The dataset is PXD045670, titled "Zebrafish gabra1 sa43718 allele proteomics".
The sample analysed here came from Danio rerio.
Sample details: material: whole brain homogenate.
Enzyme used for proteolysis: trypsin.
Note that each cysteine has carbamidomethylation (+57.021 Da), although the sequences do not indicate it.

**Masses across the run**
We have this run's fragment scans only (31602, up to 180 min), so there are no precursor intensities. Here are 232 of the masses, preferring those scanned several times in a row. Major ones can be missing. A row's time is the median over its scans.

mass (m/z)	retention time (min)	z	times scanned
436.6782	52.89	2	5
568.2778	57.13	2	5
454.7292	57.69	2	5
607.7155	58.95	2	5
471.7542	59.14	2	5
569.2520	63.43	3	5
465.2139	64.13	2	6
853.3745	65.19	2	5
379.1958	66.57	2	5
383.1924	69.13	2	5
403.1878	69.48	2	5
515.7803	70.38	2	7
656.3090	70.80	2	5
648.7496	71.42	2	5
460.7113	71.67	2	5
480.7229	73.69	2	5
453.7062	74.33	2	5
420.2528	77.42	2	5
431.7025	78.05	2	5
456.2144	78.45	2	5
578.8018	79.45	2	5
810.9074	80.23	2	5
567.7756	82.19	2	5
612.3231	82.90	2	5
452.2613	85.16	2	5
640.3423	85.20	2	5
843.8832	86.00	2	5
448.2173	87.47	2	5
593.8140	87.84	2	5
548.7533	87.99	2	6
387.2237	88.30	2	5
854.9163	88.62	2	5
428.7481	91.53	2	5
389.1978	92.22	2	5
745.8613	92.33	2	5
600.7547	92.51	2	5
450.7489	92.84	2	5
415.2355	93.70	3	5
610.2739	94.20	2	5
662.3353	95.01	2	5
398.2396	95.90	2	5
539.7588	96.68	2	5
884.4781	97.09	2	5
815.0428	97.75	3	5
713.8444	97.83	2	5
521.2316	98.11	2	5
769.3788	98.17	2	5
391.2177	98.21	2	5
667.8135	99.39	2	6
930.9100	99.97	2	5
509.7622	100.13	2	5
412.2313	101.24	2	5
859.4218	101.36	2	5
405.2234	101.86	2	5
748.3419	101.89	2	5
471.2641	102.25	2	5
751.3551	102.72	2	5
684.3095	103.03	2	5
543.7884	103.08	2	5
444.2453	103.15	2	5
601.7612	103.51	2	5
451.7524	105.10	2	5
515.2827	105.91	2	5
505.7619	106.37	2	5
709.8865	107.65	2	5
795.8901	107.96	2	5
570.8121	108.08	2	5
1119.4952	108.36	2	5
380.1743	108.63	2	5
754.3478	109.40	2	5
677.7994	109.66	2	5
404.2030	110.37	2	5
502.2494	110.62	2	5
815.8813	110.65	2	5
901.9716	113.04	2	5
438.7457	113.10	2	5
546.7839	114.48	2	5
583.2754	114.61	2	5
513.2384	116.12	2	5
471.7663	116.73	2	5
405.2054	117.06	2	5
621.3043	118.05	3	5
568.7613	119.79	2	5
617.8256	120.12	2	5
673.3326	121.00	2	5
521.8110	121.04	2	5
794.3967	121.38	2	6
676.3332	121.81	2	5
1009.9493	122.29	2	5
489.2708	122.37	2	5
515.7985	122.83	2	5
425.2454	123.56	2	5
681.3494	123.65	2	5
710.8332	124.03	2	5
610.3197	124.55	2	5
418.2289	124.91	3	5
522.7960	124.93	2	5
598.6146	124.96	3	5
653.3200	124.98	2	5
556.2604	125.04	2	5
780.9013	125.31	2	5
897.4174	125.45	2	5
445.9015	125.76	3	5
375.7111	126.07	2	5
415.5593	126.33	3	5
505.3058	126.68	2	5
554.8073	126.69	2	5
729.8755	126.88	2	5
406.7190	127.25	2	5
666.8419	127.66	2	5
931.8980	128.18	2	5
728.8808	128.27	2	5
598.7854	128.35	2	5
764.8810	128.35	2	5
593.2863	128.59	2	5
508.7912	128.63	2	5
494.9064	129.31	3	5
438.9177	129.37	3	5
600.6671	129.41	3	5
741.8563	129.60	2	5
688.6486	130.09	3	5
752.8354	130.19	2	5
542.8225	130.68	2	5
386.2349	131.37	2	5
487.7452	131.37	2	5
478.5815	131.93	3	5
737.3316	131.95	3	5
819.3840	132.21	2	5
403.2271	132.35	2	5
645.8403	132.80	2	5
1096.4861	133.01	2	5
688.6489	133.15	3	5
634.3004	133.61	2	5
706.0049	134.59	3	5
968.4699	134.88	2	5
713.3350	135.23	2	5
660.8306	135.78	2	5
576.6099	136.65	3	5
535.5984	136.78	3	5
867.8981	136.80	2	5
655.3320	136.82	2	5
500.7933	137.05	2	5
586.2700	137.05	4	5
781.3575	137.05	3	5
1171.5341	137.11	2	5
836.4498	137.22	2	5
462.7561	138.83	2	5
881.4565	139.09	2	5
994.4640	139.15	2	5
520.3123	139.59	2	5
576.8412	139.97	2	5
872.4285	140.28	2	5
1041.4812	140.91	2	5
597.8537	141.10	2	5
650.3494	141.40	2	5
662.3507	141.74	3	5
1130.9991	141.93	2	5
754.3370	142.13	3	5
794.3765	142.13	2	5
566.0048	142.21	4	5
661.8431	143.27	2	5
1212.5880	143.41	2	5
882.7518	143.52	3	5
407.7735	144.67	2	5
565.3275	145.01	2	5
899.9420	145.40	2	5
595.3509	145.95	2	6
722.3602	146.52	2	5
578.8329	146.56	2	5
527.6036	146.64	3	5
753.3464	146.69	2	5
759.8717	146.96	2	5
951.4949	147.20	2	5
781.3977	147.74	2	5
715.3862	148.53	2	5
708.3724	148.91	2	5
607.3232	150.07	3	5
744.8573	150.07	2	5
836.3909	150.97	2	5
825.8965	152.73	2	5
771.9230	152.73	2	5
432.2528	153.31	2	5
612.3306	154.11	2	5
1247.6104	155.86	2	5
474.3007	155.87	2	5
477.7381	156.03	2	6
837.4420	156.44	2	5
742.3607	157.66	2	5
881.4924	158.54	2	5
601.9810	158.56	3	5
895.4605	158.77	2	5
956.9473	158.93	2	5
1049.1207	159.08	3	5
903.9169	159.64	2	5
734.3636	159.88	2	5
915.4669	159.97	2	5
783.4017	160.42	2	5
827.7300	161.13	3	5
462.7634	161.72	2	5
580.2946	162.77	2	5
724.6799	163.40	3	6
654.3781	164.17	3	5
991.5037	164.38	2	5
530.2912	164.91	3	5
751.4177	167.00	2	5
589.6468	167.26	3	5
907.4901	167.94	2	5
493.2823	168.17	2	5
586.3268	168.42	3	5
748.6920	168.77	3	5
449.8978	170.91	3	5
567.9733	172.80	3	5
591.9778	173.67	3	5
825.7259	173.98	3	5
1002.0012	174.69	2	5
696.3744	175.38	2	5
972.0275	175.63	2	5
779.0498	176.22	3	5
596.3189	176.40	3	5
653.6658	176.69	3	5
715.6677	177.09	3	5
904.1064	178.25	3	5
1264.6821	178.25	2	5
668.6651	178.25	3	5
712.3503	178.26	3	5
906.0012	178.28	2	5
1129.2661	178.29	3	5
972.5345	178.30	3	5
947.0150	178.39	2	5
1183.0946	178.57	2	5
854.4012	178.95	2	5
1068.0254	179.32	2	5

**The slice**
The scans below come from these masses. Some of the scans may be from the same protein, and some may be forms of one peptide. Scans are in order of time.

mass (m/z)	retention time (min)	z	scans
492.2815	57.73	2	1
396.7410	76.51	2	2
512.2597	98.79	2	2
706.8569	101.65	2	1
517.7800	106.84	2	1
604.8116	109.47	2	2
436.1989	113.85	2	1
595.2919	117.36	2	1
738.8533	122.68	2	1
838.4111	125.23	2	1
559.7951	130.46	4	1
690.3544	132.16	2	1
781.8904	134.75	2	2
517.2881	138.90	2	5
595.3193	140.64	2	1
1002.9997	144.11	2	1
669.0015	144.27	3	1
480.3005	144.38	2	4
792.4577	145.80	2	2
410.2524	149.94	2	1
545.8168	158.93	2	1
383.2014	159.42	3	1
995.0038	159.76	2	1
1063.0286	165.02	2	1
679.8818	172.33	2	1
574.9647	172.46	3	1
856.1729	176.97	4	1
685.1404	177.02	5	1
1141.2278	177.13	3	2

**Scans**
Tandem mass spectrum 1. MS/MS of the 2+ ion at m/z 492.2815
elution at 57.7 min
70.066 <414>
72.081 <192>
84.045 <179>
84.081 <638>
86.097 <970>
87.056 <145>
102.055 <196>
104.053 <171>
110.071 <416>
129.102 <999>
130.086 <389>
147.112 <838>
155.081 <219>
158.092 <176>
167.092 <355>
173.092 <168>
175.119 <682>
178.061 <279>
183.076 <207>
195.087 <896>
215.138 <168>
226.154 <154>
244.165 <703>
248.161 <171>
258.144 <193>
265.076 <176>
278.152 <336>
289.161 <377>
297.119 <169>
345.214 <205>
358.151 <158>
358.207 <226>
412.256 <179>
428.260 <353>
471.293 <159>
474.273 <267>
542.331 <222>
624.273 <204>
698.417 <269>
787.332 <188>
Sequence: DGLSAKPAPK
P(correct): 90%
Also possible: none found
Source protein: Host cell factor 1a isoform X1 (hcfc1a, A0AC58GQX8)
Annotated peaks: 147.112 [y1]; 244.165 [y2]; 412.256 [y4]; 698.417 [y7]; 129.102 [y1-18]; 130.086 [y1-17]; 226.154 [y2-18]; 258.144 [a3]; 70.066 [imm P]; 84.081 [imm K-17]; 86.097 [imm L/I]

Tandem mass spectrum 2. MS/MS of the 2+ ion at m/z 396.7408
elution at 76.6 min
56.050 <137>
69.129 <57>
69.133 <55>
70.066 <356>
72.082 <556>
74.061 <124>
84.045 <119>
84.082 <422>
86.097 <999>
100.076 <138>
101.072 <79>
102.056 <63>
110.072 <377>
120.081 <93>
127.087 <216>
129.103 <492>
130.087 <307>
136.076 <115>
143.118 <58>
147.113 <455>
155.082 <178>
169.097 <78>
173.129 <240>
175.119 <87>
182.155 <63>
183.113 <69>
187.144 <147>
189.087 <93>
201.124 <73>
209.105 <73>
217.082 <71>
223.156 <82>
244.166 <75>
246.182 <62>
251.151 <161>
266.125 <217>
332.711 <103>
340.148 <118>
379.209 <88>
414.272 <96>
Sequence: AGHLPAVK
P(correct): 99%
Also possible: none found
Source protein: Death-associated protein 1 homolog (dap, Q9I9N1)
Annotated peaks: 147.113 [y1]; 246.182 [y2]; 414.272 [y4]; 332.711 [y6^2+]; 266.125 [b3]; 379.209 [b4]; 129.103 [y1-18]; 130.087 [y1-17]; 101.072 [a2]; 169.097 [internal PA]; 223.156 [internal HL-28]; 251.151 [internal HL]; 70.066 [imm P]; 72.082 [imm V]; 84.082 [imm K-17]; 86.097 [imm L/I]; 110.072 [imm H]

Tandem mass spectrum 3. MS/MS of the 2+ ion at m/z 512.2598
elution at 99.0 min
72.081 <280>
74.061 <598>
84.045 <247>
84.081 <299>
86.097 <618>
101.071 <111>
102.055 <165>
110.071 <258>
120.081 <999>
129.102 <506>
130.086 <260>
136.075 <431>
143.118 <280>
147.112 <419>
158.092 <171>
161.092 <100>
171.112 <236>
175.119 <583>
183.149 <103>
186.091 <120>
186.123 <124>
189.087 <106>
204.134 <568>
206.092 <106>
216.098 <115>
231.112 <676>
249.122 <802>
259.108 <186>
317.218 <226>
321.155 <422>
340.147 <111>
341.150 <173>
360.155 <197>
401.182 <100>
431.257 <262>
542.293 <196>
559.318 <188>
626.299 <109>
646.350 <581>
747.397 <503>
Sequence: EFTSQNLGK
P(correct): 99%
Also possible: none found
Source protein: Eukaryotic translation initiation factor 3 subunit H-A (eif3ha, Q6AXJ2) (or a close relative)
Annotated peaks: 147.112 [y1]; 204.134 [y2]; 317.218 [y3]; 431.257 [y4]; 559.318 [y5]; 646.350 [y6]; 747.397 [y7]; 129.102 [y1-18]; 130.086 [y1-17]; 186.123 [y2-18]; 542.293 [y5-17]; 259.108 [b2-18]; 360.155 [b3-18]; 102.055 [a1]; 249.122 [a2]; 143.118 [internal LG-28]; 161.092 [internal TS-28]; 171.112 [internal LG]; 189.087 [internal TS]; 216.098 [internal SQ]; 74.061 [imm T]; 84.045 [imm E-18]; 84.081 [imm K-17]; 86.097 [imm L/I]; 101.071 [imm Q]; 120.081 [imm F]

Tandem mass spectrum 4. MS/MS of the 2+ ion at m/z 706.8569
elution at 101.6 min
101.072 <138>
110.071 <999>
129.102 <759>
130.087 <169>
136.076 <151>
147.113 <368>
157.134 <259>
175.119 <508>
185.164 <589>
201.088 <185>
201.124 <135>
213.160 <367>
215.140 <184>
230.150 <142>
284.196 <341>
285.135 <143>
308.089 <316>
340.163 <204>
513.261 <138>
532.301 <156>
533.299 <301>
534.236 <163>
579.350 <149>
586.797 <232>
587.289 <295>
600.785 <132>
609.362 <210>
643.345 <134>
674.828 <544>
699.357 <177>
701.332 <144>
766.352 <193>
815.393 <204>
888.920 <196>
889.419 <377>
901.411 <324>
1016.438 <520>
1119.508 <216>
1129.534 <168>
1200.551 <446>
Sequence: VIAIDSDSVHNSR
P(correct): 90%
Also possible: none found
Source protein: Protocadherin alpha-C2 isoform X1 (si:ch73-233f7.7, A0AB32T1T2)
Annotated peaks: 175.119 [y1]; 513.261 [y4]; 699.357 [y6]; 901.411 [y8]; 1016.438 [y9]; 1129.534 [y10]; 1200.551 [y11]; 600.785 [y11^2+]; 213.160 [b2]; 284.196 [b3]; 185.164 [a2]; 110.071 [imm H]

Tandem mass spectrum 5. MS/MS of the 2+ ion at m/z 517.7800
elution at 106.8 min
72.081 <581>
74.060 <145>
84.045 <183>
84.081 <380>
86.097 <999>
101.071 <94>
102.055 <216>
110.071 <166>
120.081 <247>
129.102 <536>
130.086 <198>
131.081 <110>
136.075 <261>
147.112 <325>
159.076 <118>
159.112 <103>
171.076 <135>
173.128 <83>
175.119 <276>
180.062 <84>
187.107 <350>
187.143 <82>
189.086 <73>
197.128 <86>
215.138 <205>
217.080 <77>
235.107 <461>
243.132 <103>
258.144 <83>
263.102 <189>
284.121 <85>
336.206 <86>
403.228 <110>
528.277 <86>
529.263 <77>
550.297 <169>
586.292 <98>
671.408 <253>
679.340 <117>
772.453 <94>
Sequence: DFTPEGLKK
P(correct): 90%
Also possible: none found
Source protein: Eukaryotic translation initiation factor 3 subunit H-A (eif3ha, Q6AXJ2)
Annotated peaks: 147.112 [y1]; 671.408 [y6]; 336.206 [y6^2+]; 772.453 [y7]; 263.102 [b2]; 129.102 [y1-18]; 130.086 [y1-17]; 235.107 [a2]; 284.121 [internal PEG]; 74.060 [imm T]; 84.045 [imm E-18]; 84.081 [imm K-17]; 86.097 [imm L/I]; 102.055 [imm E]; 120.081 [imm F]

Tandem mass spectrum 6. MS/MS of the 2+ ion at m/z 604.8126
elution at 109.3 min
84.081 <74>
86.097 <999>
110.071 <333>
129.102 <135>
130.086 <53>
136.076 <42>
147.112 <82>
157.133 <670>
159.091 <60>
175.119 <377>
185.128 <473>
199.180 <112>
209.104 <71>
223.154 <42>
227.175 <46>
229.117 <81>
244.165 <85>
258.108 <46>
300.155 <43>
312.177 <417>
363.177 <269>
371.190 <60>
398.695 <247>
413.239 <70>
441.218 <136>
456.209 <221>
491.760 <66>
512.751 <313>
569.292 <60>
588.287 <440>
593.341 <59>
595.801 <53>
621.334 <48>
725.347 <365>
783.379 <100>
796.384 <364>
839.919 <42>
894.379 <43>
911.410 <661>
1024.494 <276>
Sequence: ALDISSSM[Oxidation]LQK
P(correct): 60%
Also possible: another sequence or form - 40%
Source protein: Uncharacterized protein si:ch211-281l24.3 isoform X1 (si:ch211-281l24.3, A0AC58HDP3), if the peptide is right
Annotated peaks: 147.112 [y1]; 796.384 [y7]; 398.695 [y7^2+]; 1024.494 [y9]; 512.751 [y9^2+]; 569.292 [y10^2+]; 185.128 [b2]; 300.155 [b3]; 413.239 [b4]; 129.102 [y1-18]; 130.086 [y1-17]; 157.133 [a2]; 595.801 [p-18^2+]; 229.117 [internal LD]; 84.081 [imm K-17]; 86.097 [imm L/I]

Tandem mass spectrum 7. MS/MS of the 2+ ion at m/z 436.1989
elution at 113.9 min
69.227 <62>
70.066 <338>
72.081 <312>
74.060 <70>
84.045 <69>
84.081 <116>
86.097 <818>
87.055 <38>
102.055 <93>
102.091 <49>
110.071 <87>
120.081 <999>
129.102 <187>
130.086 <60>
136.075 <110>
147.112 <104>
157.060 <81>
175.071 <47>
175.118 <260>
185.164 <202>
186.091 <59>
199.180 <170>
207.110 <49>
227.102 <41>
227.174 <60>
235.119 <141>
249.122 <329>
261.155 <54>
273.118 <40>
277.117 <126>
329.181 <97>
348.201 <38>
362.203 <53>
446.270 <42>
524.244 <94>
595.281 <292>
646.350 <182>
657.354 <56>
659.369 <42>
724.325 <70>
Sequence: FEASFDR
P(correct): 90%
Also possible: none found
Source protein: Guanine nucleotide-binding protein subunit gamma (si:dkey-204f11.64, X1WBG0)
Annotated peaks: 175.118 [y1]; 524.244 [y4]; 595.281 [y5]; 724.325 [y6]; 277.117 [b2]; 273.118 [y2-17]; 249.122 [a2]; 84.045 [imm E-18]; 102.055 [imm E]; 120.081 [imm F]

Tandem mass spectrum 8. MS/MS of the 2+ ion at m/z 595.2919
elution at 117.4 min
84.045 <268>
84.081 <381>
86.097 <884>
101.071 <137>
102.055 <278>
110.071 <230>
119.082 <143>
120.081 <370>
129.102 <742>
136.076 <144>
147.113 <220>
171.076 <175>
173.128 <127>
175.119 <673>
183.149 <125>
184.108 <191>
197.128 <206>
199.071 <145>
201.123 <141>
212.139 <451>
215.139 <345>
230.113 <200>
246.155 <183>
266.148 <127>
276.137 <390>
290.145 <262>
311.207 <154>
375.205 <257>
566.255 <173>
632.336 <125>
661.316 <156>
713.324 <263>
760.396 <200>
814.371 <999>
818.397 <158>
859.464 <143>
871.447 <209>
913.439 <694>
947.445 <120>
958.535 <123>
Sequence: M[Oxidation]KVTFFEDR picked at isotope +1
P(correct): 90%
Also possible: none found
Source protein: a variant or close relative of Crystallin, gamma M2d11 (crygm2d11, A7MC01)
Annotated peaks: 175.119 [y1]; 290.145 [y2]; 566.255 [y4]; 713.324 [y5]; 814.371 [y6]; 913.439 [y7]; 276.137 [b2]; 375.205 [b3]; 212.139 [b2-64]; 311.207 [b3-64]; 84.045 [imm E-18]; 84.081 [imm K-17]; 102.055 [imm E]; 120.081 [imm F]

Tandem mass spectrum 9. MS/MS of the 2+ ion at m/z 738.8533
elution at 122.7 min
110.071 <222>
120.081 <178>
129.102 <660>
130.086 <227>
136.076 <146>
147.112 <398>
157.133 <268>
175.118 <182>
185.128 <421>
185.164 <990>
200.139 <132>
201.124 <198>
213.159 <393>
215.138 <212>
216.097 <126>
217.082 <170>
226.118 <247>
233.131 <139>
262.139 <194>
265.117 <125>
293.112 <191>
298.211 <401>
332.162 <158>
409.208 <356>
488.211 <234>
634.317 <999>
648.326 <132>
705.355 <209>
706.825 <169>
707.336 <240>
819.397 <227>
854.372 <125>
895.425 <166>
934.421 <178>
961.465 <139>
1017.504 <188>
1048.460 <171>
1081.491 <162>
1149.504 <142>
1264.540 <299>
Sequence: VLDTNDNAPQFDK
P(correct): 99%
Also possible: none found
Source protein: Protocadherin alpha-C2 isoform X1 (si:ch73-233f7.7, A0AB32T1T2)
Annotated peaks: 147.112 [y1]; 262.139 [y2]; 409.208 [y3]; 634.317 [y5]; 705.355 [y6]; 819.397 [y7]; 934.421 [y8]; 1048.460 [y9]; 1149.504 [y10]; 1264.540 [y11]; 213.159 [b2]; 129.102 [y1-18]; 130.086 [y1-17]; 185.164 [a2]; 216.097 [internal TN]; 217.082 [internal DT]; 226.118 [internal PQ]; 488.211 [internal PQFD]; 120.081 [imm F]

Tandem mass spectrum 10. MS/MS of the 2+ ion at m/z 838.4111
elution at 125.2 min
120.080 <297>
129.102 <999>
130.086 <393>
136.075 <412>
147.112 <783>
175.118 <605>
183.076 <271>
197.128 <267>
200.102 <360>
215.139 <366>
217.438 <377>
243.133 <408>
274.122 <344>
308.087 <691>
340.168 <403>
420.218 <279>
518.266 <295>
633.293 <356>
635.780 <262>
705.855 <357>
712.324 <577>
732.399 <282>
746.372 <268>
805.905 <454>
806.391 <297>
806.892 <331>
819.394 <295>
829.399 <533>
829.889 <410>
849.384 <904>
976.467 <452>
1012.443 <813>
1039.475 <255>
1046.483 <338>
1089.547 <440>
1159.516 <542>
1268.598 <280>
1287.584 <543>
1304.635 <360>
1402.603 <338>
Sequence: ELESQLEDARAEASK
P(correct): 99%
Also possible: none found
Source protein: non-specific serine/threonine protein kinase (cdc42bpb, A0A8M9P2Q2)
Annotated peaks: 147.112 [y1]; 732.399 [y7]; 976.467 [y9]; 1089.547 [y10]; 1304.635 [y12]; 243.133 [b2]; 829.399 [b7]; 129.102 [y1-18]; 130.086 [y1-17]; 215.139 [a2]; 829.889 [p-17^2+]

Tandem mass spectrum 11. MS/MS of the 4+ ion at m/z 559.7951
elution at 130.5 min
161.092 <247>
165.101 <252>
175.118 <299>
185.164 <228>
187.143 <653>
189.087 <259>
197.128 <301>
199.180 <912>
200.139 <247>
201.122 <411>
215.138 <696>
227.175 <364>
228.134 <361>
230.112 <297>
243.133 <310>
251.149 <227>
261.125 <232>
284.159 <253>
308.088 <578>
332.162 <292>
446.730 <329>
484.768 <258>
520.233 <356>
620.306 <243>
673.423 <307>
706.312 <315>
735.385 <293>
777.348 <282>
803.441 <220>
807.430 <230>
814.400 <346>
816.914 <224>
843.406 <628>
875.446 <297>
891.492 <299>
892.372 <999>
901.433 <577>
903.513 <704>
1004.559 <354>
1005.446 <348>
Sequence: STLADKHELLNLSSSNHLEK
P(correct): 60%
Also possible: another sequence or form - 40%
Source protein: Eukaryotic translation initiation factor 3 subunit H-A (eif3ha, Q6AXJ2), if the peptide is right
Annotated peaks: 243.133 [y6^3+]; 814.400 [y7]; 901.433 [y8]; 189.087 [b2]; 284.159 [b3-18]; 735.385 [b7-18]; 161.092 [a2]

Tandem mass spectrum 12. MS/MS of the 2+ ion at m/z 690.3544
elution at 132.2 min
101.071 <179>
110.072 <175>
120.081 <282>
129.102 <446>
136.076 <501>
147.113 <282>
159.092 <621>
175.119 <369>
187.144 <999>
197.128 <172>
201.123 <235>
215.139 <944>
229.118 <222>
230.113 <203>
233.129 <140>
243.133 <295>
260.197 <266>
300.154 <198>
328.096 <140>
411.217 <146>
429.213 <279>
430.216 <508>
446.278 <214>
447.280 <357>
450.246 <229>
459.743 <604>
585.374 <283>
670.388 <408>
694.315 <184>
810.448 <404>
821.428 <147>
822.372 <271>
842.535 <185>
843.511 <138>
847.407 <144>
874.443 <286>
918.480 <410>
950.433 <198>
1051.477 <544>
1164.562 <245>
Sequence: TLLTQQEDFQR picked at isotope +1
P(correct): 90%
Also possible: none found
Annotated peaks: 175.119 [y1]; 450.246 [y3]; 694.315 [y5]; 822.372 [y6]; 950.433 [y7]; 1051.477 [y8]; 1164.562 [y9]; 215.139 [b2]; 197.128 [b2-18]; 187.144 [a2]; 101.071 [imm Q]; 120.081 [imm F]

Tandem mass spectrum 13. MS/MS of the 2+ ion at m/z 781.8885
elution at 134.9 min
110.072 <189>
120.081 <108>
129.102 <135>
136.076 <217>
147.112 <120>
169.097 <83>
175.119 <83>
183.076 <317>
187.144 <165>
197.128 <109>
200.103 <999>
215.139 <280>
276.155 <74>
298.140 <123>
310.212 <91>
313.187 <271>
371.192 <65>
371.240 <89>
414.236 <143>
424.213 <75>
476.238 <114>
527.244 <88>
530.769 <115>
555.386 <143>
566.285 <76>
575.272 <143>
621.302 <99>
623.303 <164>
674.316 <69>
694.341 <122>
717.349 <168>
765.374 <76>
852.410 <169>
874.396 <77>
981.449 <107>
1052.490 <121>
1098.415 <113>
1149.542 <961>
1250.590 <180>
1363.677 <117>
Sequence: AQLTPAESAAFAEEK
P(correct): 99%
Also possible: none found
Source protein: Transcription factor A, mitochondrial (tfam, Q08BL2)
Annotated peaks: 147.112 [y1]; 276.155 [y2]; 476.238 [y4]; 623.303 [y5]; 694.341 [y6]; 765.374 [y7]; 852.410 [y8]; 981.449 [y9]; 1052.490 [y10]; 1149.542 [y11]; 575.272 [y11^2+]; 1250.590 [y12]; 1363.677 [y13]; 200.103 [b2]; 313.187 [b3]; 414.236 [b4]; 129.102 [y1-18]; 183.076 [b2-17]; 169.097 [internal PA]; 187.144 [internal LT-28]; 197.128 [internal LT-18]; 215.139 [internal LT]; 298.140 [internal PAE]; 527.244 [internal PAESAA]; 120.081 [imm F]

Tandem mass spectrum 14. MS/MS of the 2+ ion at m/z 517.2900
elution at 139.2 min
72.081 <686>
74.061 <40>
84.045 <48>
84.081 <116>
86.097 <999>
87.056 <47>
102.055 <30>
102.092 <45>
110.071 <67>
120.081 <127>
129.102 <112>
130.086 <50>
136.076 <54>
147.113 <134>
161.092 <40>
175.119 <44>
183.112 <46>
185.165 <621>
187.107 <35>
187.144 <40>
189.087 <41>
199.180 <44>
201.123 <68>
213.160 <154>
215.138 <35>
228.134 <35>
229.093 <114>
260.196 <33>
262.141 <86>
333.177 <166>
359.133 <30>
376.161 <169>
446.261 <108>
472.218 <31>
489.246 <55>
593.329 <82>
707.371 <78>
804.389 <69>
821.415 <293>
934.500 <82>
Sequence: VLNNFLADK
P(correct): 99%
Also possible: none found
Source protein: Elongation factor 1-beta (eef1b2, Q7ZV16)
Annotated peaks: 147.113 [y1]; 262.141 [y2]; 333.177 [y3]; 446.261 [y4]; 593.329 [y5]; 707.371 [y6]; 821.415 [y7]; 934.500 [y8]; 213.160 [b2]; 129.102 [y1-18]; 130.086 [y1-17]; 804.389 [y7-17]; 185.165 [a2]; 228.134 [internal LN]; 229.093 [internal NN]; 376.161 [internal NNF]; 489.246 [internal LNNF]; 72.081 [imm V]; 84.081 [imm K-17]; 86.097 [imm L/I]; 87.056 [imm N]; 120.081 [imm F]

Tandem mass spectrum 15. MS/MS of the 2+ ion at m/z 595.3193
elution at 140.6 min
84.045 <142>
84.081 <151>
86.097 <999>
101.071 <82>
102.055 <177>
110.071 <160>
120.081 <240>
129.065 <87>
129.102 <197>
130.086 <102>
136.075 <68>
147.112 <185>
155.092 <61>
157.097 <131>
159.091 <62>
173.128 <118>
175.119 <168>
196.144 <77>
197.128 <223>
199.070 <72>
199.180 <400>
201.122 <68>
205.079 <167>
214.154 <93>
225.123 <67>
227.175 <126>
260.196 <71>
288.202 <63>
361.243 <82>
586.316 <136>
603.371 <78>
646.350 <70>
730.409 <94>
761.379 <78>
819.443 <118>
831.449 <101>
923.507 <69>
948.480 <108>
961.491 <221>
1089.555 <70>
Sequence: QLESELETLK
P(correct): 99%
Also possible: none found
Source protein: non-specific serine/threonine protein kinase (cdc42bpb, A0A8M9P2Q2)
Annotated peaks: 147.112 [y1]; 260.196 [y2]; 361.243 [y3]; 603.371 [y5]; 819.443 [y7]; 948.480 [y8]; 129.102 [y1-18]; 130.086 [y1-17]; 225.123 [b2-17]; 101.071 [a1]; 214.154 [a2]; 586.316 [p-18^2+]; 84.045 [imm E-18]; 84.081 [imm K-17]; 86.097 [imm L/I]; 102.055 [imm E]

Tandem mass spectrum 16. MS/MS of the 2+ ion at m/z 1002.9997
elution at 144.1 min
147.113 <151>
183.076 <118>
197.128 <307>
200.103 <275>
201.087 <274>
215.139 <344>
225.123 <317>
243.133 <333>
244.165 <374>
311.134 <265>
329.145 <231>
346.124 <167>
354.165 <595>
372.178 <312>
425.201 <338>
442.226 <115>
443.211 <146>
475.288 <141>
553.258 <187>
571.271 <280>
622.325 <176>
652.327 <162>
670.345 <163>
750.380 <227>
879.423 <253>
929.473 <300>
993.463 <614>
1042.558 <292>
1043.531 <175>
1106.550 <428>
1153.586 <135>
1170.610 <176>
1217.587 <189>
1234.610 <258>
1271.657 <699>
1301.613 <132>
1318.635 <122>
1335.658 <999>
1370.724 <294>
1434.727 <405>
Sequence: ELEAQVTQLNEQM[Oxidation]NTLK
P(correct): 99%
Also possible: none found
Source protein: Microtubule-associated protein RP/EB family member 2 (mapre2, A7MC00)
Annotated peaks: 147.113 [y1]; 475.288 [y4]; 622.325 [y5]; 750.380 [y6]; 879.423 [y7]; 993.463 [y8]; 1106.550 [y9]; 1234.610 [y10]; 1335.658 [y11]; 1434.727 [y12]; 243.133 [b2]; 372.178 [b3]; 443.211 [b4]; 571.271 [b5]; 670.345 [b6]; 1042.558 [y9-64]; 1170.610 [y10-64]; 1217.587 [y10-17]; 1271.657 [y11-64]; 1318.635 [y11-17]; 1370.724 [y12-64]; 929.473 [y16-18^2+]; 225.123 [b2-18]; 354.165 [b3-18]; 425.201 [b4-18]; 553.258 [b5-18]; 652.327 [b6-18]; 215.139 [a2]; 183.076 [internal EA-18]; 200.103 [internal AQ]; 201.087 [internal EA]; 311.134 [internal EAQ-18]; 329.145 [internal EAQ]; 442.226 [internal LEAQ]

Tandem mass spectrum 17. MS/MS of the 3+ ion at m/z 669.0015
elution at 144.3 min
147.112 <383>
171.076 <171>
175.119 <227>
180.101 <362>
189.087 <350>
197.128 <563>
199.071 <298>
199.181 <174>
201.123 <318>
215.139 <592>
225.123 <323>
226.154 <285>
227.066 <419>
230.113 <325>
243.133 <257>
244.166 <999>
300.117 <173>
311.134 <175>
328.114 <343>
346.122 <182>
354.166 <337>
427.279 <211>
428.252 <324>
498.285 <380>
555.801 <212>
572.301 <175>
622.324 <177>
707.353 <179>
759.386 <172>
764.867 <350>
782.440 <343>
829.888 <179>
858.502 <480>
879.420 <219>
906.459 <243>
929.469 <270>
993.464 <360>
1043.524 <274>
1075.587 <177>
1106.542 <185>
The same neutral mass as scan 16, at another charge and at about the same time. Recurring here: scan 16's b2, y1, y5, y7, y8 and y9.
Sequence: ELEAQVTQLNEQM[Oxidation]NTLK
P(correct): 90%
Also possible: none found
Source protein: Microtubule-associated protein RP/EB family member 2 (mapre2, A7MC00)
Annotated peaks: 147.112 [y1]; 622.324 [y5]; 879.420 [y7]; 993.464 [y8]; 1106.542 [y9]; 243.133 [b2]; 929.469 [y16-18^2+]; 225.123 [b2-18]; 354.166 [b3-18]; 215.139 [a2]

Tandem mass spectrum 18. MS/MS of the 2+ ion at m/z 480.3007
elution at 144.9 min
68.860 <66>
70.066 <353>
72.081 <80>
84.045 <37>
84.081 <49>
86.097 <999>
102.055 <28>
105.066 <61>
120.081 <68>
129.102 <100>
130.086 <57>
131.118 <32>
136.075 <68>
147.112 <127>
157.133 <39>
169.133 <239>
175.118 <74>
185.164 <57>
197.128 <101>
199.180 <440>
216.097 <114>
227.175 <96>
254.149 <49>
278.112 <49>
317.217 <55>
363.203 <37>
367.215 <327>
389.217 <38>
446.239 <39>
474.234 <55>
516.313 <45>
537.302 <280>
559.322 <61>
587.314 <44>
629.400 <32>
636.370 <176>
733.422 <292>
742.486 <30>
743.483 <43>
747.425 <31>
Sequence: LLPVGYGIK
P(correct): 99%
Also possible: none found
Source protein: Elongation factor 1-beta (eef1b2, Q7ZV16)
Annotated peaks: 147.112 [y1]; 317.217 [y3]; 537.302 [y5]; 636.370 [y6]; 733.422 [y7]; 367.215 [y7^2+]; 227.175 [b2]; 129.102 [y1-18]; 130.086 [y1-17]; 199.180 [a2]; 169.133 [internal PV-28]; 197.128 [internal PV]; 254.149 [internal PVG]; 278.112 [internal GYG]; 474.234 [internal PVGYG]; 587.314 [internal PVGYGI]; 70.066 [imm P]; 72.081 [imm V]; 84.081 [imm K-17]; 86.097 [imm L/I]; 136.075 [imm Y]

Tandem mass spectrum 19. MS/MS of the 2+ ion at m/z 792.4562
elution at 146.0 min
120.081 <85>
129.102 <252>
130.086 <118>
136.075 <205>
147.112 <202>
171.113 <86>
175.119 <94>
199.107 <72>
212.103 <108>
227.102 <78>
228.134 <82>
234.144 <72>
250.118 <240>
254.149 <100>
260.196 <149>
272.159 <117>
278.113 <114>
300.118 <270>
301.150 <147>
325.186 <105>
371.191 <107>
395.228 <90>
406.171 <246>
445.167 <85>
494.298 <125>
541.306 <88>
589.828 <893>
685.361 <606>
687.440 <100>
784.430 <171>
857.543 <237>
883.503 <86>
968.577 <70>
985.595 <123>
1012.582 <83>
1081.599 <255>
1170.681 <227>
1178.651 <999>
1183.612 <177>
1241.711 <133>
Sequence: IGTAAGQQGLTQVVLK
P(correct): 99%
Also possible: none found
Source protein: Host cell factor 1a isoform X1 (hcfc1a, A0AC58GQX8)
Annotated peaks: 147.112 [y1]; 260.196 [y2]; 687.440 [y6]; 857.543 [y8]; 985.595 [y9]; 1170.681 [y11]; 1241.711 [y12]; 171.113 [b2]; 272.159 [b3]; 129.102 [y1-18]; 130.086 [y1-17]; 968.577 [y9-17]; 254.149 [b3-18]; 325.186 [b4-18]; 301.150 [internal GTAA]

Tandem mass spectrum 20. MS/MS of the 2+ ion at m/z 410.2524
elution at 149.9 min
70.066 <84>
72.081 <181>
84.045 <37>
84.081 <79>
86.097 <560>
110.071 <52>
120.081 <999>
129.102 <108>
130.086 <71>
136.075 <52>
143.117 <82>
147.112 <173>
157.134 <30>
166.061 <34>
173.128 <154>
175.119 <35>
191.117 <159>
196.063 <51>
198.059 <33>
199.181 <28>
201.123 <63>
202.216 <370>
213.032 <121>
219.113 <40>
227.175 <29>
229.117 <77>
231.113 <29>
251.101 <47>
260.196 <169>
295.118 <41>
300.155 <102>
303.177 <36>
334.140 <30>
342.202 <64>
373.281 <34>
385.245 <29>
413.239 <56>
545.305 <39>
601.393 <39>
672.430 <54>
Sequence: FADLILK
P(correct): 99%
Also possible: none found
Source protein: Protocadherin alpha-C2 isoform X1 (si:ch73-233f7.7, A0AB32T1T2)
Annotated peaks: 147.112 [y1]; 260.196 [y2]; 373.281 [y3]; 601.393 [y5]; 672.430 [y6]; 219.113 [b2]; 334.140 [b3]; 129.102 [y1-18]; 130.086 [y1-17]; 191.117 [a2]; 199.181 [internal LI-28]; 201.123 [internal DL-28]; 227.175 [internal LI]; 229.117 [internal DL]; 300.155 [internal ADL]; 342.202 [internal DLI]; 413.239 [internal ADLI]; 84.081 [imm K-17]; 86.097 [imm L/I]; 120.081 [imm F]

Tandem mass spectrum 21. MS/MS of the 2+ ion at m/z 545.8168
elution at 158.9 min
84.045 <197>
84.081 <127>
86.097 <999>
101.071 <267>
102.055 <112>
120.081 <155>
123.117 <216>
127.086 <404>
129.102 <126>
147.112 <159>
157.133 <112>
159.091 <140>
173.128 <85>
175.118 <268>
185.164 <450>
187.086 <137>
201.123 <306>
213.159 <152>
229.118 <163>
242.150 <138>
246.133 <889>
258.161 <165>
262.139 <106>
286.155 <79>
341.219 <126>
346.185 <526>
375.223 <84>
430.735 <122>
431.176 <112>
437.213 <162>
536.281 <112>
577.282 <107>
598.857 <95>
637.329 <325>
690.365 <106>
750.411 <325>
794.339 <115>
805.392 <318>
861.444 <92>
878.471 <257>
Sequence: VLQLTVFDR
P(correct): 99%
Also possible: none found
Source protein: Activating transcription factor 7-interacting protein 1 (atf7ip, A0JME2)
Annotated peaks: 175.118 [y1]; 437.213 [y3]; 536.281 [y4]; 637.329 [y5]; 750.411 [y6]; 878.471 [y7]; 213.159 [b2]; 341.219 [b3]; 861.444 [y7-17]; 430.735 [y7-18^2+]; 185.164 [a2]; 84.045 [imm Q-17]; 86.097 [imm L/I]; 101.071 [imm Q]; 120.081 [imm F]

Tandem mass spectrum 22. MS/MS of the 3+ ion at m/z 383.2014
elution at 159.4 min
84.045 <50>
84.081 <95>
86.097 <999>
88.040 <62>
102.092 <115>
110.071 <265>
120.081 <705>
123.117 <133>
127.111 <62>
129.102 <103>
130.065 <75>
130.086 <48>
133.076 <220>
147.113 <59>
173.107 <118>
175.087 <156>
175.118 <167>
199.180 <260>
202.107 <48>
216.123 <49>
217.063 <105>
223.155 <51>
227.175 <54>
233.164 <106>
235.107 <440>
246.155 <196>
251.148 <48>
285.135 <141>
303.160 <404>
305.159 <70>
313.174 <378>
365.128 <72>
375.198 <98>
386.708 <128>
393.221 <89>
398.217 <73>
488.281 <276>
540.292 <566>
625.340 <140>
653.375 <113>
Sequence: DFLFHIEAR
P(correct): 99%
Also possible: none found
Source protein: Protocadherin alpha-C2 isoform X1 (si:ch73-233f7.7, A0AB32T1T2)
Annotated peaks: 175.118 [y1]; 246.155 [y2]; 375.198 [y3]; 488.281 [y4]; 625.340 [y5]; 313.174 [y5^2+]; 386.708 [y6^2+]; 88.040 [a1]; 235.107 [a2]; 223.155 [internal HI-28]; 251.148 [internal HI]; 285.135 [internal FH]; 398.217 [internal LFH]; 84.045 [imm E-18]; 86.097 [imm L/I]; 110.071 [imm H]; 120.081 [imm F]

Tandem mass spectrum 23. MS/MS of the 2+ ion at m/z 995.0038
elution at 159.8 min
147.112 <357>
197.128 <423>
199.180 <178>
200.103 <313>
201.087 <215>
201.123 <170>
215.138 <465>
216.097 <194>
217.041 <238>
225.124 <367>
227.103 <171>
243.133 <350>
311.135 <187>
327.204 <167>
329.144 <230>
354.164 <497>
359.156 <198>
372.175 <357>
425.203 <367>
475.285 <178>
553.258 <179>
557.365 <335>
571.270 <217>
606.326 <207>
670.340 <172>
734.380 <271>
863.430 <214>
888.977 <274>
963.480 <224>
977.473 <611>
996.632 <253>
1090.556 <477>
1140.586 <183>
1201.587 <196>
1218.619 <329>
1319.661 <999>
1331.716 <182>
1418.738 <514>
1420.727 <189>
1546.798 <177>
Compared with scan 17, the neutral mass is about 15.99 Da lighter. Recurring here: scan 17's b2 and y1. Moved by the same mass: that scan's y5 to 606.326, y7 to 863.430, y8 to 977.473, y9 to 1090.556.
Sequence: ELEAQVTQLNEQMNTLK
P(correct): 99%
Also possible: none found
Source protein: Microtubule-associated protein RP/EB family member 2 (mapre2, A7MC00)
Annotated peaks: 147.112 [y1]; 475.285 [y4]; 606.326 [y5]; 734.380 [y6]; 863.430 [y7]; 977.473 [y8]; 1090.556 [y9]; 1218.619 [y10]; 1319.661 [y11]; 1418.738 [y12]; 1546.798 [y13]; 243.133 [b2]; 372.175 [b3]; 571.270 [b5]; 670.340 [b6]; 1201.587 [y10-17]; 225.124 [b2-18]; 354.164 [b3-18]; 425.203 [b4-18]; 553.258 [b5-18]; 215.138 [a2]; 200.103 [internal AQ]; 201.087 [internal EA]; 201.123 [internal VT]; 216.097 [internal NT]; 311.135 [internal EAQ-18]; 329.144 [internal EAQ]

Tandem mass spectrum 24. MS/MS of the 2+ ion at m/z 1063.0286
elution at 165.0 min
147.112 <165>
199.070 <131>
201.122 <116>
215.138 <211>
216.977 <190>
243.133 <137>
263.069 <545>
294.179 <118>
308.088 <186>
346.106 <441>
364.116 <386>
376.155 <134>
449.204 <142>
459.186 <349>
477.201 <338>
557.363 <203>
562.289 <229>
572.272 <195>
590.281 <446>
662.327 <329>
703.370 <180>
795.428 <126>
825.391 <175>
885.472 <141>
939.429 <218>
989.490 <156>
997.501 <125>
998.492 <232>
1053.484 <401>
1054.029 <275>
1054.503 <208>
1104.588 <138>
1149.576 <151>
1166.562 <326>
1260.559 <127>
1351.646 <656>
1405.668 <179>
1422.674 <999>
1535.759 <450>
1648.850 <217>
Sequence: M[Oxidation]DTLLIAGQINNYCQNIK
P(correct): 99%
Also possible: none found
Source protein: Eukaryotic translation initiation factor 3 subunit H-A (eif3ha, Q6AXJ2)
Annotated peaks: 147.112 [y1]; 662.327 [y5]; 825.391 [y6]; 939.429 [y7]; 1053.484 [y8]; 1166.562 [y9]; 1351.646 [y11]; 1422.674 [y12]; 1535.759 [y13]; 1648.850 [y14]; 263.069 [b2]; 364.116 [b3]; 477.201 [b4]; 590.281 [b5]; 703.370 [b6]; 1405.668 [y12-17]; 199.070 [b2-64]; 346.106 [b3-18]; 459.186 [b4-18]; 572.272 [b5-18]; 449.204 [a4]; 562.289 [a5]; 1054.029 [p-18^2+]; 1054.503 [p-17^2+]; 215.138 [internal TL]

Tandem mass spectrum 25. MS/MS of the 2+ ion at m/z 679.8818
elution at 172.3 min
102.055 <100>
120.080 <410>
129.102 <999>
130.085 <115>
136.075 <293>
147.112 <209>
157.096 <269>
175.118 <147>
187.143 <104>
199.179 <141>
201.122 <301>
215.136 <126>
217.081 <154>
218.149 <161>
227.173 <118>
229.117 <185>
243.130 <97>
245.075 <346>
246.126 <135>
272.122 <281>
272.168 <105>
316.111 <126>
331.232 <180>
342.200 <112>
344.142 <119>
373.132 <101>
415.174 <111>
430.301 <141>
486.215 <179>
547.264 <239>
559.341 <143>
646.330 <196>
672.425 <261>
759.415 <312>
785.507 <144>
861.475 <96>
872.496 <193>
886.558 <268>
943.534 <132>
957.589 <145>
Sequence: GVDEATIIEVLAK picked at isotope +1
P(correct): 90%
Also possible: none found
Annotated peaks: 147.112 [y1]; 218.149 [y2]; 331.232 [y3]; 430.301 [y4]; 559.341 [y5]; 672.425 [y6]; 785.507 [y7]; 886.558 [y8]; 957.589 [y9]; 157.096 [b2]; 272.122 [b3]; 130.085 [y1-17]; 201.122 [y2-17]; 129.102 [a2]; 187.143 [internal TI-28]; 199.179 [internal II-28]; 215.136 [internal TI]; 217.081 [internal DE-28]; 227.173 [internal II]; 229.117 [internal EV]; 245.075 [internal DE]; 316.111 [internal DEA]; 342.200 [internal IEV]; 344.142 [internal VDE]; 102.055 [imm E]

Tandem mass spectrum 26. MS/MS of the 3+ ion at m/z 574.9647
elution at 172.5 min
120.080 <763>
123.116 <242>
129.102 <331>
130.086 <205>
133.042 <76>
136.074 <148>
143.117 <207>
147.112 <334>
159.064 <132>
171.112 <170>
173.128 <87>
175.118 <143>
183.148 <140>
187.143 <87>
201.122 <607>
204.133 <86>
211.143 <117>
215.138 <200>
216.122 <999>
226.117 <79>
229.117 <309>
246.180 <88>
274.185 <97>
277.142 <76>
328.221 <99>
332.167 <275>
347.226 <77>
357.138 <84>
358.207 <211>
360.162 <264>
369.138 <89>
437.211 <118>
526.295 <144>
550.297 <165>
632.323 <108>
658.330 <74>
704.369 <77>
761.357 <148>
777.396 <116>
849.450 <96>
Sequence: DALHLLEGLEEQEVK
P(correct): 90%
Also possible: none found
Source protein: Ankyrin repeat domain 46a (ankrd46a, E7F3W1)
Annotated peaks: 147.112 [y1]; 246.180 [y2]; 632.323 [y5]; 761.357 [y6]; 437.211 [b4]; 550.297 [b5]; 849.450 [b8]; 129.102 [y1-18]; 130.086 [y1-17]

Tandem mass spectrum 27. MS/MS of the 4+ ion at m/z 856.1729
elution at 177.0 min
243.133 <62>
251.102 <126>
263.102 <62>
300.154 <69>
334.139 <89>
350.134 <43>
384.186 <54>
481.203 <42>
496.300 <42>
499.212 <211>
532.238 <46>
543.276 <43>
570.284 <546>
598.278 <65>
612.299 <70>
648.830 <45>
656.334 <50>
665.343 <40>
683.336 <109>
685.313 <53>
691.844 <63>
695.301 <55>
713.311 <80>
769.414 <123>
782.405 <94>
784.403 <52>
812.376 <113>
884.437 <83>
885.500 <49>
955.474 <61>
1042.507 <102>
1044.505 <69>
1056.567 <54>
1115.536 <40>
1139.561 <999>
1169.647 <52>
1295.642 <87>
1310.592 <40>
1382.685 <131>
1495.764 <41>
Sequence: SYIEGYVPSQADIAVFDALSGVPSADLCHALR
P(correct): 90%
Also possible: none found
Source protein: Elongation factor 1-beta (eef1b2, Q7ZV16)
Annotated peaks: 496.300 [y4]; 656.334 [y5]; 769.414 [y6]; 884.437 [y7]; 955.474 [y8]; 1042.507 [y9]; 1139.561 [y10]; 570.284 [y10^2+]; 1295.642 [y12]; 1382.685 [y13]; 691.844 [y13^2+]; 1495.764 [y14]; 251.102 [b2]; 713.311 [b6]; 812.376 [b7]; 1310.592 [b12]; 683.336 [y13-17^2+]; 532.238 [b5-18]; 695.301 [b6-18]; 685.313 [a6]; 243.133 [internal IE]; 263.102 [internal FD]; 300.154 [internal IEG]; 334.139 [internal FDA]; 350.134 [internal EGY]; 384.186 [internal PSQA]; 499.212 [internal PSQAD]; 612.299 [internal PSQADI]

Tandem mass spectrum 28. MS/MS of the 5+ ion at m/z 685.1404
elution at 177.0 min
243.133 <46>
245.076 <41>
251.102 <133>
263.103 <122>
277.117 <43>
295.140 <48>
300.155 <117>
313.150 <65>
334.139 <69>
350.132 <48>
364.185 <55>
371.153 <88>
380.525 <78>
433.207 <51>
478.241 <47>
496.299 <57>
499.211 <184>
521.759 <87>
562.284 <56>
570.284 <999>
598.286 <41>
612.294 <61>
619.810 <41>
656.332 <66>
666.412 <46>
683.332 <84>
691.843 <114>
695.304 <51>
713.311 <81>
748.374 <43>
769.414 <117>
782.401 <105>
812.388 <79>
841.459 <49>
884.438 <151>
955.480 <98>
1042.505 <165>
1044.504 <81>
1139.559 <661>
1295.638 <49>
The same neutral mass as scan 27, in a different charge state and at about the same time. The peaks in common include scan 27's y6, y7, y8, y9, y10, y10^2+, y12 and y13^2+.
Sequence: SYIEGYVPSQADIAVFDALSGVPSADLCHALR
P(correct): 90%
Also possible: none found
Source protein: Elongation factor 1-beta (eef1b2, Q7ZV16)
Annotated peaks: 496.299 [y4]; 656.332 [y5]; 769.414 [y6]; 884.438 [y7]; 955.480 [y8]; 478.241 [y8^2+]; 1042.505 [y9]; 521.759 [y9^2+]; 1139.559 [y10]; 570.284 [y10^2+]; 380.525 [y10^3+]; 619.810 [y11^2+]; 1295.638 [y12]; 691.843 [y13^2+]; 251.102 [b2]; 364.185 [b3]; 713.311 [b6]; 812.388 [b7]; 683.332 [y13-17^2+]; 695.304 [b6-18]; 243.133 [internal IE]; 263.103 [internal FD]; 295.140 [internal PSQ-18]; 300.155 [internal IEG]; 313.150 [internal PSQ]; 334.139 [internal FDA]; 350.132 [internal EGY]; 371.153 [internal PSAD]; 433.207 [internal AVFD]; 499.211 [internal PSQAD]; 612.294 [internal PSQADI]

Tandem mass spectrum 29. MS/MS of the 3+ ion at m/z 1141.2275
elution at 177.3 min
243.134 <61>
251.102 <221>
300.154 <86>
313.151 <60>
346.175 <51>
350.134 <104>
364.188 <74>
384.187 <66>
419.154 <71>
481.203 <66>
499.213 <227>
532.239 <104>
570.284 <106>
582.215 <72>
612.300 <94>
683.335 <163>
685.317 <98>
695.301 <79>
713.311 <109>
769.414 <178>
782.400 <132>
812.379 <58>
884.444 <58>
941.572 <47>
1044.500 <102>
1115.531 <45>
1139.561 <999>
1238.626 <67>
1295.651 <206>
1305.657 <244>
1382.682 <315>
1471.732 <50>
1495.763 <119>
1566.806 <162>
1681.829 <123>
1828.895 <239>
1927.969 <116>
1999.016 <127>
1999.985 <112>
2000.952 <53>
Same neutral mass as scan 27, in a different charge state and at about the same time. Shared peaks include that scan's b7, y6, y7, y10, y10^2+, y12, y13 and y14.
Sequence: SYIEGYVPSQADIAVFDALSGVPSADLCHALR
P(correct): 99%
Also possible: none found
Source protein: Elongation factor 1-beta (eef1b2, Q7ZV16)
Annotated peaks: 769.414 [y6]; 884.444 [y7]; 1139.561 [y10]; 570.284 [y10^2+]; 1238.626 [y11]; 1295.651 [y12]; 1382.682 [y13]; 1495.763 [y14]; 1566.806 [y15]; 1681.829 [y16]; 1828.895 [y17]; 1927.969 [y18]; 1999.016 [y19]; 1305.657 [y25^2+]; 251.102 [b2]; 364.188 [b3]; 713.311 [b6]; 812.379 [b7]; 683.335 [y13-17^2+]; 346.175 [b3-18]; 532.239 [b5-18]; 695.301 [b6-18]; 685.317 [a6]; 243.134 [internal IE]; 300.154 [internal IEG]; 313.151 [internal PSQ]; 350.134 [internal EGY]; 384.187 [internal PSQA]; 499.213 [internal PSQAD]; 612.300 [internal PSQADI]

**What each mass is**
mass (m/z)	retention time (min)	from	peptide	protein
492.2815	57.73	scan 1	DGLSAKPAPK	hcfc1a
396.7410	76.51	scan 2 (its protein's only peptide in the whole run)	AGHLPAVK	dap (rests on one peptide)
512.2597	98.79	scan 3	EFTSQNLGK	eif3ha (or a close relative)
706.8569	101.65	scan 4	VIAIDSDSVHNSR	si:ch73-233f7.7
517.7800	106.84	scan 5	DFTPEGLKK	eif3ha
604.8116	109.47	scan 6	ALDISSSM[Oxidation]LQK (uncertain)	si:ch211-281l24.3, if the peptide is right
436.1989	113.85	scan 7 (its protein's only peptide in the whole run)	FEASFDR	si:dkey-204f11.64 (rests on one peptide)
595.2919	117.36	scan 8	M[Oxidation]KVTFFEDR picked at isotope +1	a variant or close relative of crygm2d11
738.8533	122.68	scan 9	VLDTNDNAPQFDK	si:ch73-233f7.7
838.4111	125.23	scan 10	ELESQLEDARAEASK	cdc42bpb
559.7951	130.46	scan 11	STLADKHELLNLSSSNHLEK (uncertain)	eif3ha, if the peptide is right
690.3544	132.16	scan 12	TLLTQQEDFQR picked at isotope +1	-
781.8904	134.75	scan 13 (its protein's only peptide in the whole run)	AQLTPAESAAFAEEK	tfam (rests on one peptide)
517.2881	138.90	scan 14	VLNNFLADK	eef1b2
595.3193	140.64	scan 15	QLESELETLK	cdc42bpb
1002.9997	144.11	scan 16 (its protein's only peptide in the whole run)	ELEAQVTQLNEQM[Oxidation]NTLK	mapre2 (rests on one peptide)
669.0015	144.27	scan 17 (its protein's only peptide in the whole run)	ELEAQVTQLNEQM[Oxidation]NTLK	mapre2 (rests on one peptide)
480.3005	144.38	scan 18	LLPVGYGIK	eef1b2
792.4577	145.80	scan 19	IGTAAGQQGLTQVVLK	hcfc1a
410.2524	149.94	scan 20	FADLILK	si:ch73-233f7.7
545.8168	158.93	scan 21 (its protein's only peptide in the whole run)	VLQLTVFDR	atf7ip (rests on one peptide)
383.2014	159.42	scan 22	DFLFHIEAR	si:ch73-233f7.7
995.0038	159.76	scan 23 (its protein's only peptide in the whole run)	ELEAQVTQLNEQMNTLK	mapre2 (rests on one peptide)
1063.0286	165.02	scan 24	M[Oxidation]DTLLIAGQINNYCQNIK	eif3ha
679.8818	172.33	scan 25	GVDEATIIEVLAK picked at isotope +1	-
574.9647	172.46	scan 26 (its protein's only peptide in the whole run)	DALHLLEGLEEQEVK	ankrd46a (rests on one peptide)
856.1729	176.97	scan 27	SYIEGYVPSQADIAVFDALSGVPSADLCHALR	eef1b2
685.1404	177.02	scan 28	SYIEGYVPSQADIAVFDALSGVPSADLCHALR	eef1b2
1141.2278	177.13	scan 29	SYIEGYVPSQADIAVFDALSGVPSADLCHALR	eef1b2

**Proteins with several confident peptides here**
- Scans 1 and 19: 2 peptides of Host cell factor 1a isoform X1 (hcfc1a, A0AC58GQX8). These scans cover residues 803-818 and 1773-1782 of its 1802 residues.
- Scans 3, 5 and 24: 3 peptides of Eukaryotic translation initiation factor 3 subunit H-A (eif3ha, Q6AXJ2). These scans cover residues 164-172 and 297-323 of its 335 residues. 1 of the peptides could also come from a close relative. Scan 11 may belong here too.
- Scans 4, 9, 20 and 22: 4 peptides of Protocadherin alpha-C2 isoform X1 (si:ch73-233f7.7, A0AB32T1T2). These scans cover residues 187-193, 228-240, 526-534 and 589-601 of its 804 residues.
- Scans 10 and 15: 2 peptides of non-specific serine/threonine protein kinase (cdc42bpb, A0A8M9P2Q2). These scans cover residues 624-638 and 652-661 of its 1789 residues.
- Scans 14, 18, 27, 28 and 29: 3 peptides of Elongation factor 1-beta (eef1b2, Q7ZV16). These scans cover residues 14-54 and 177-185 of its 225 residues.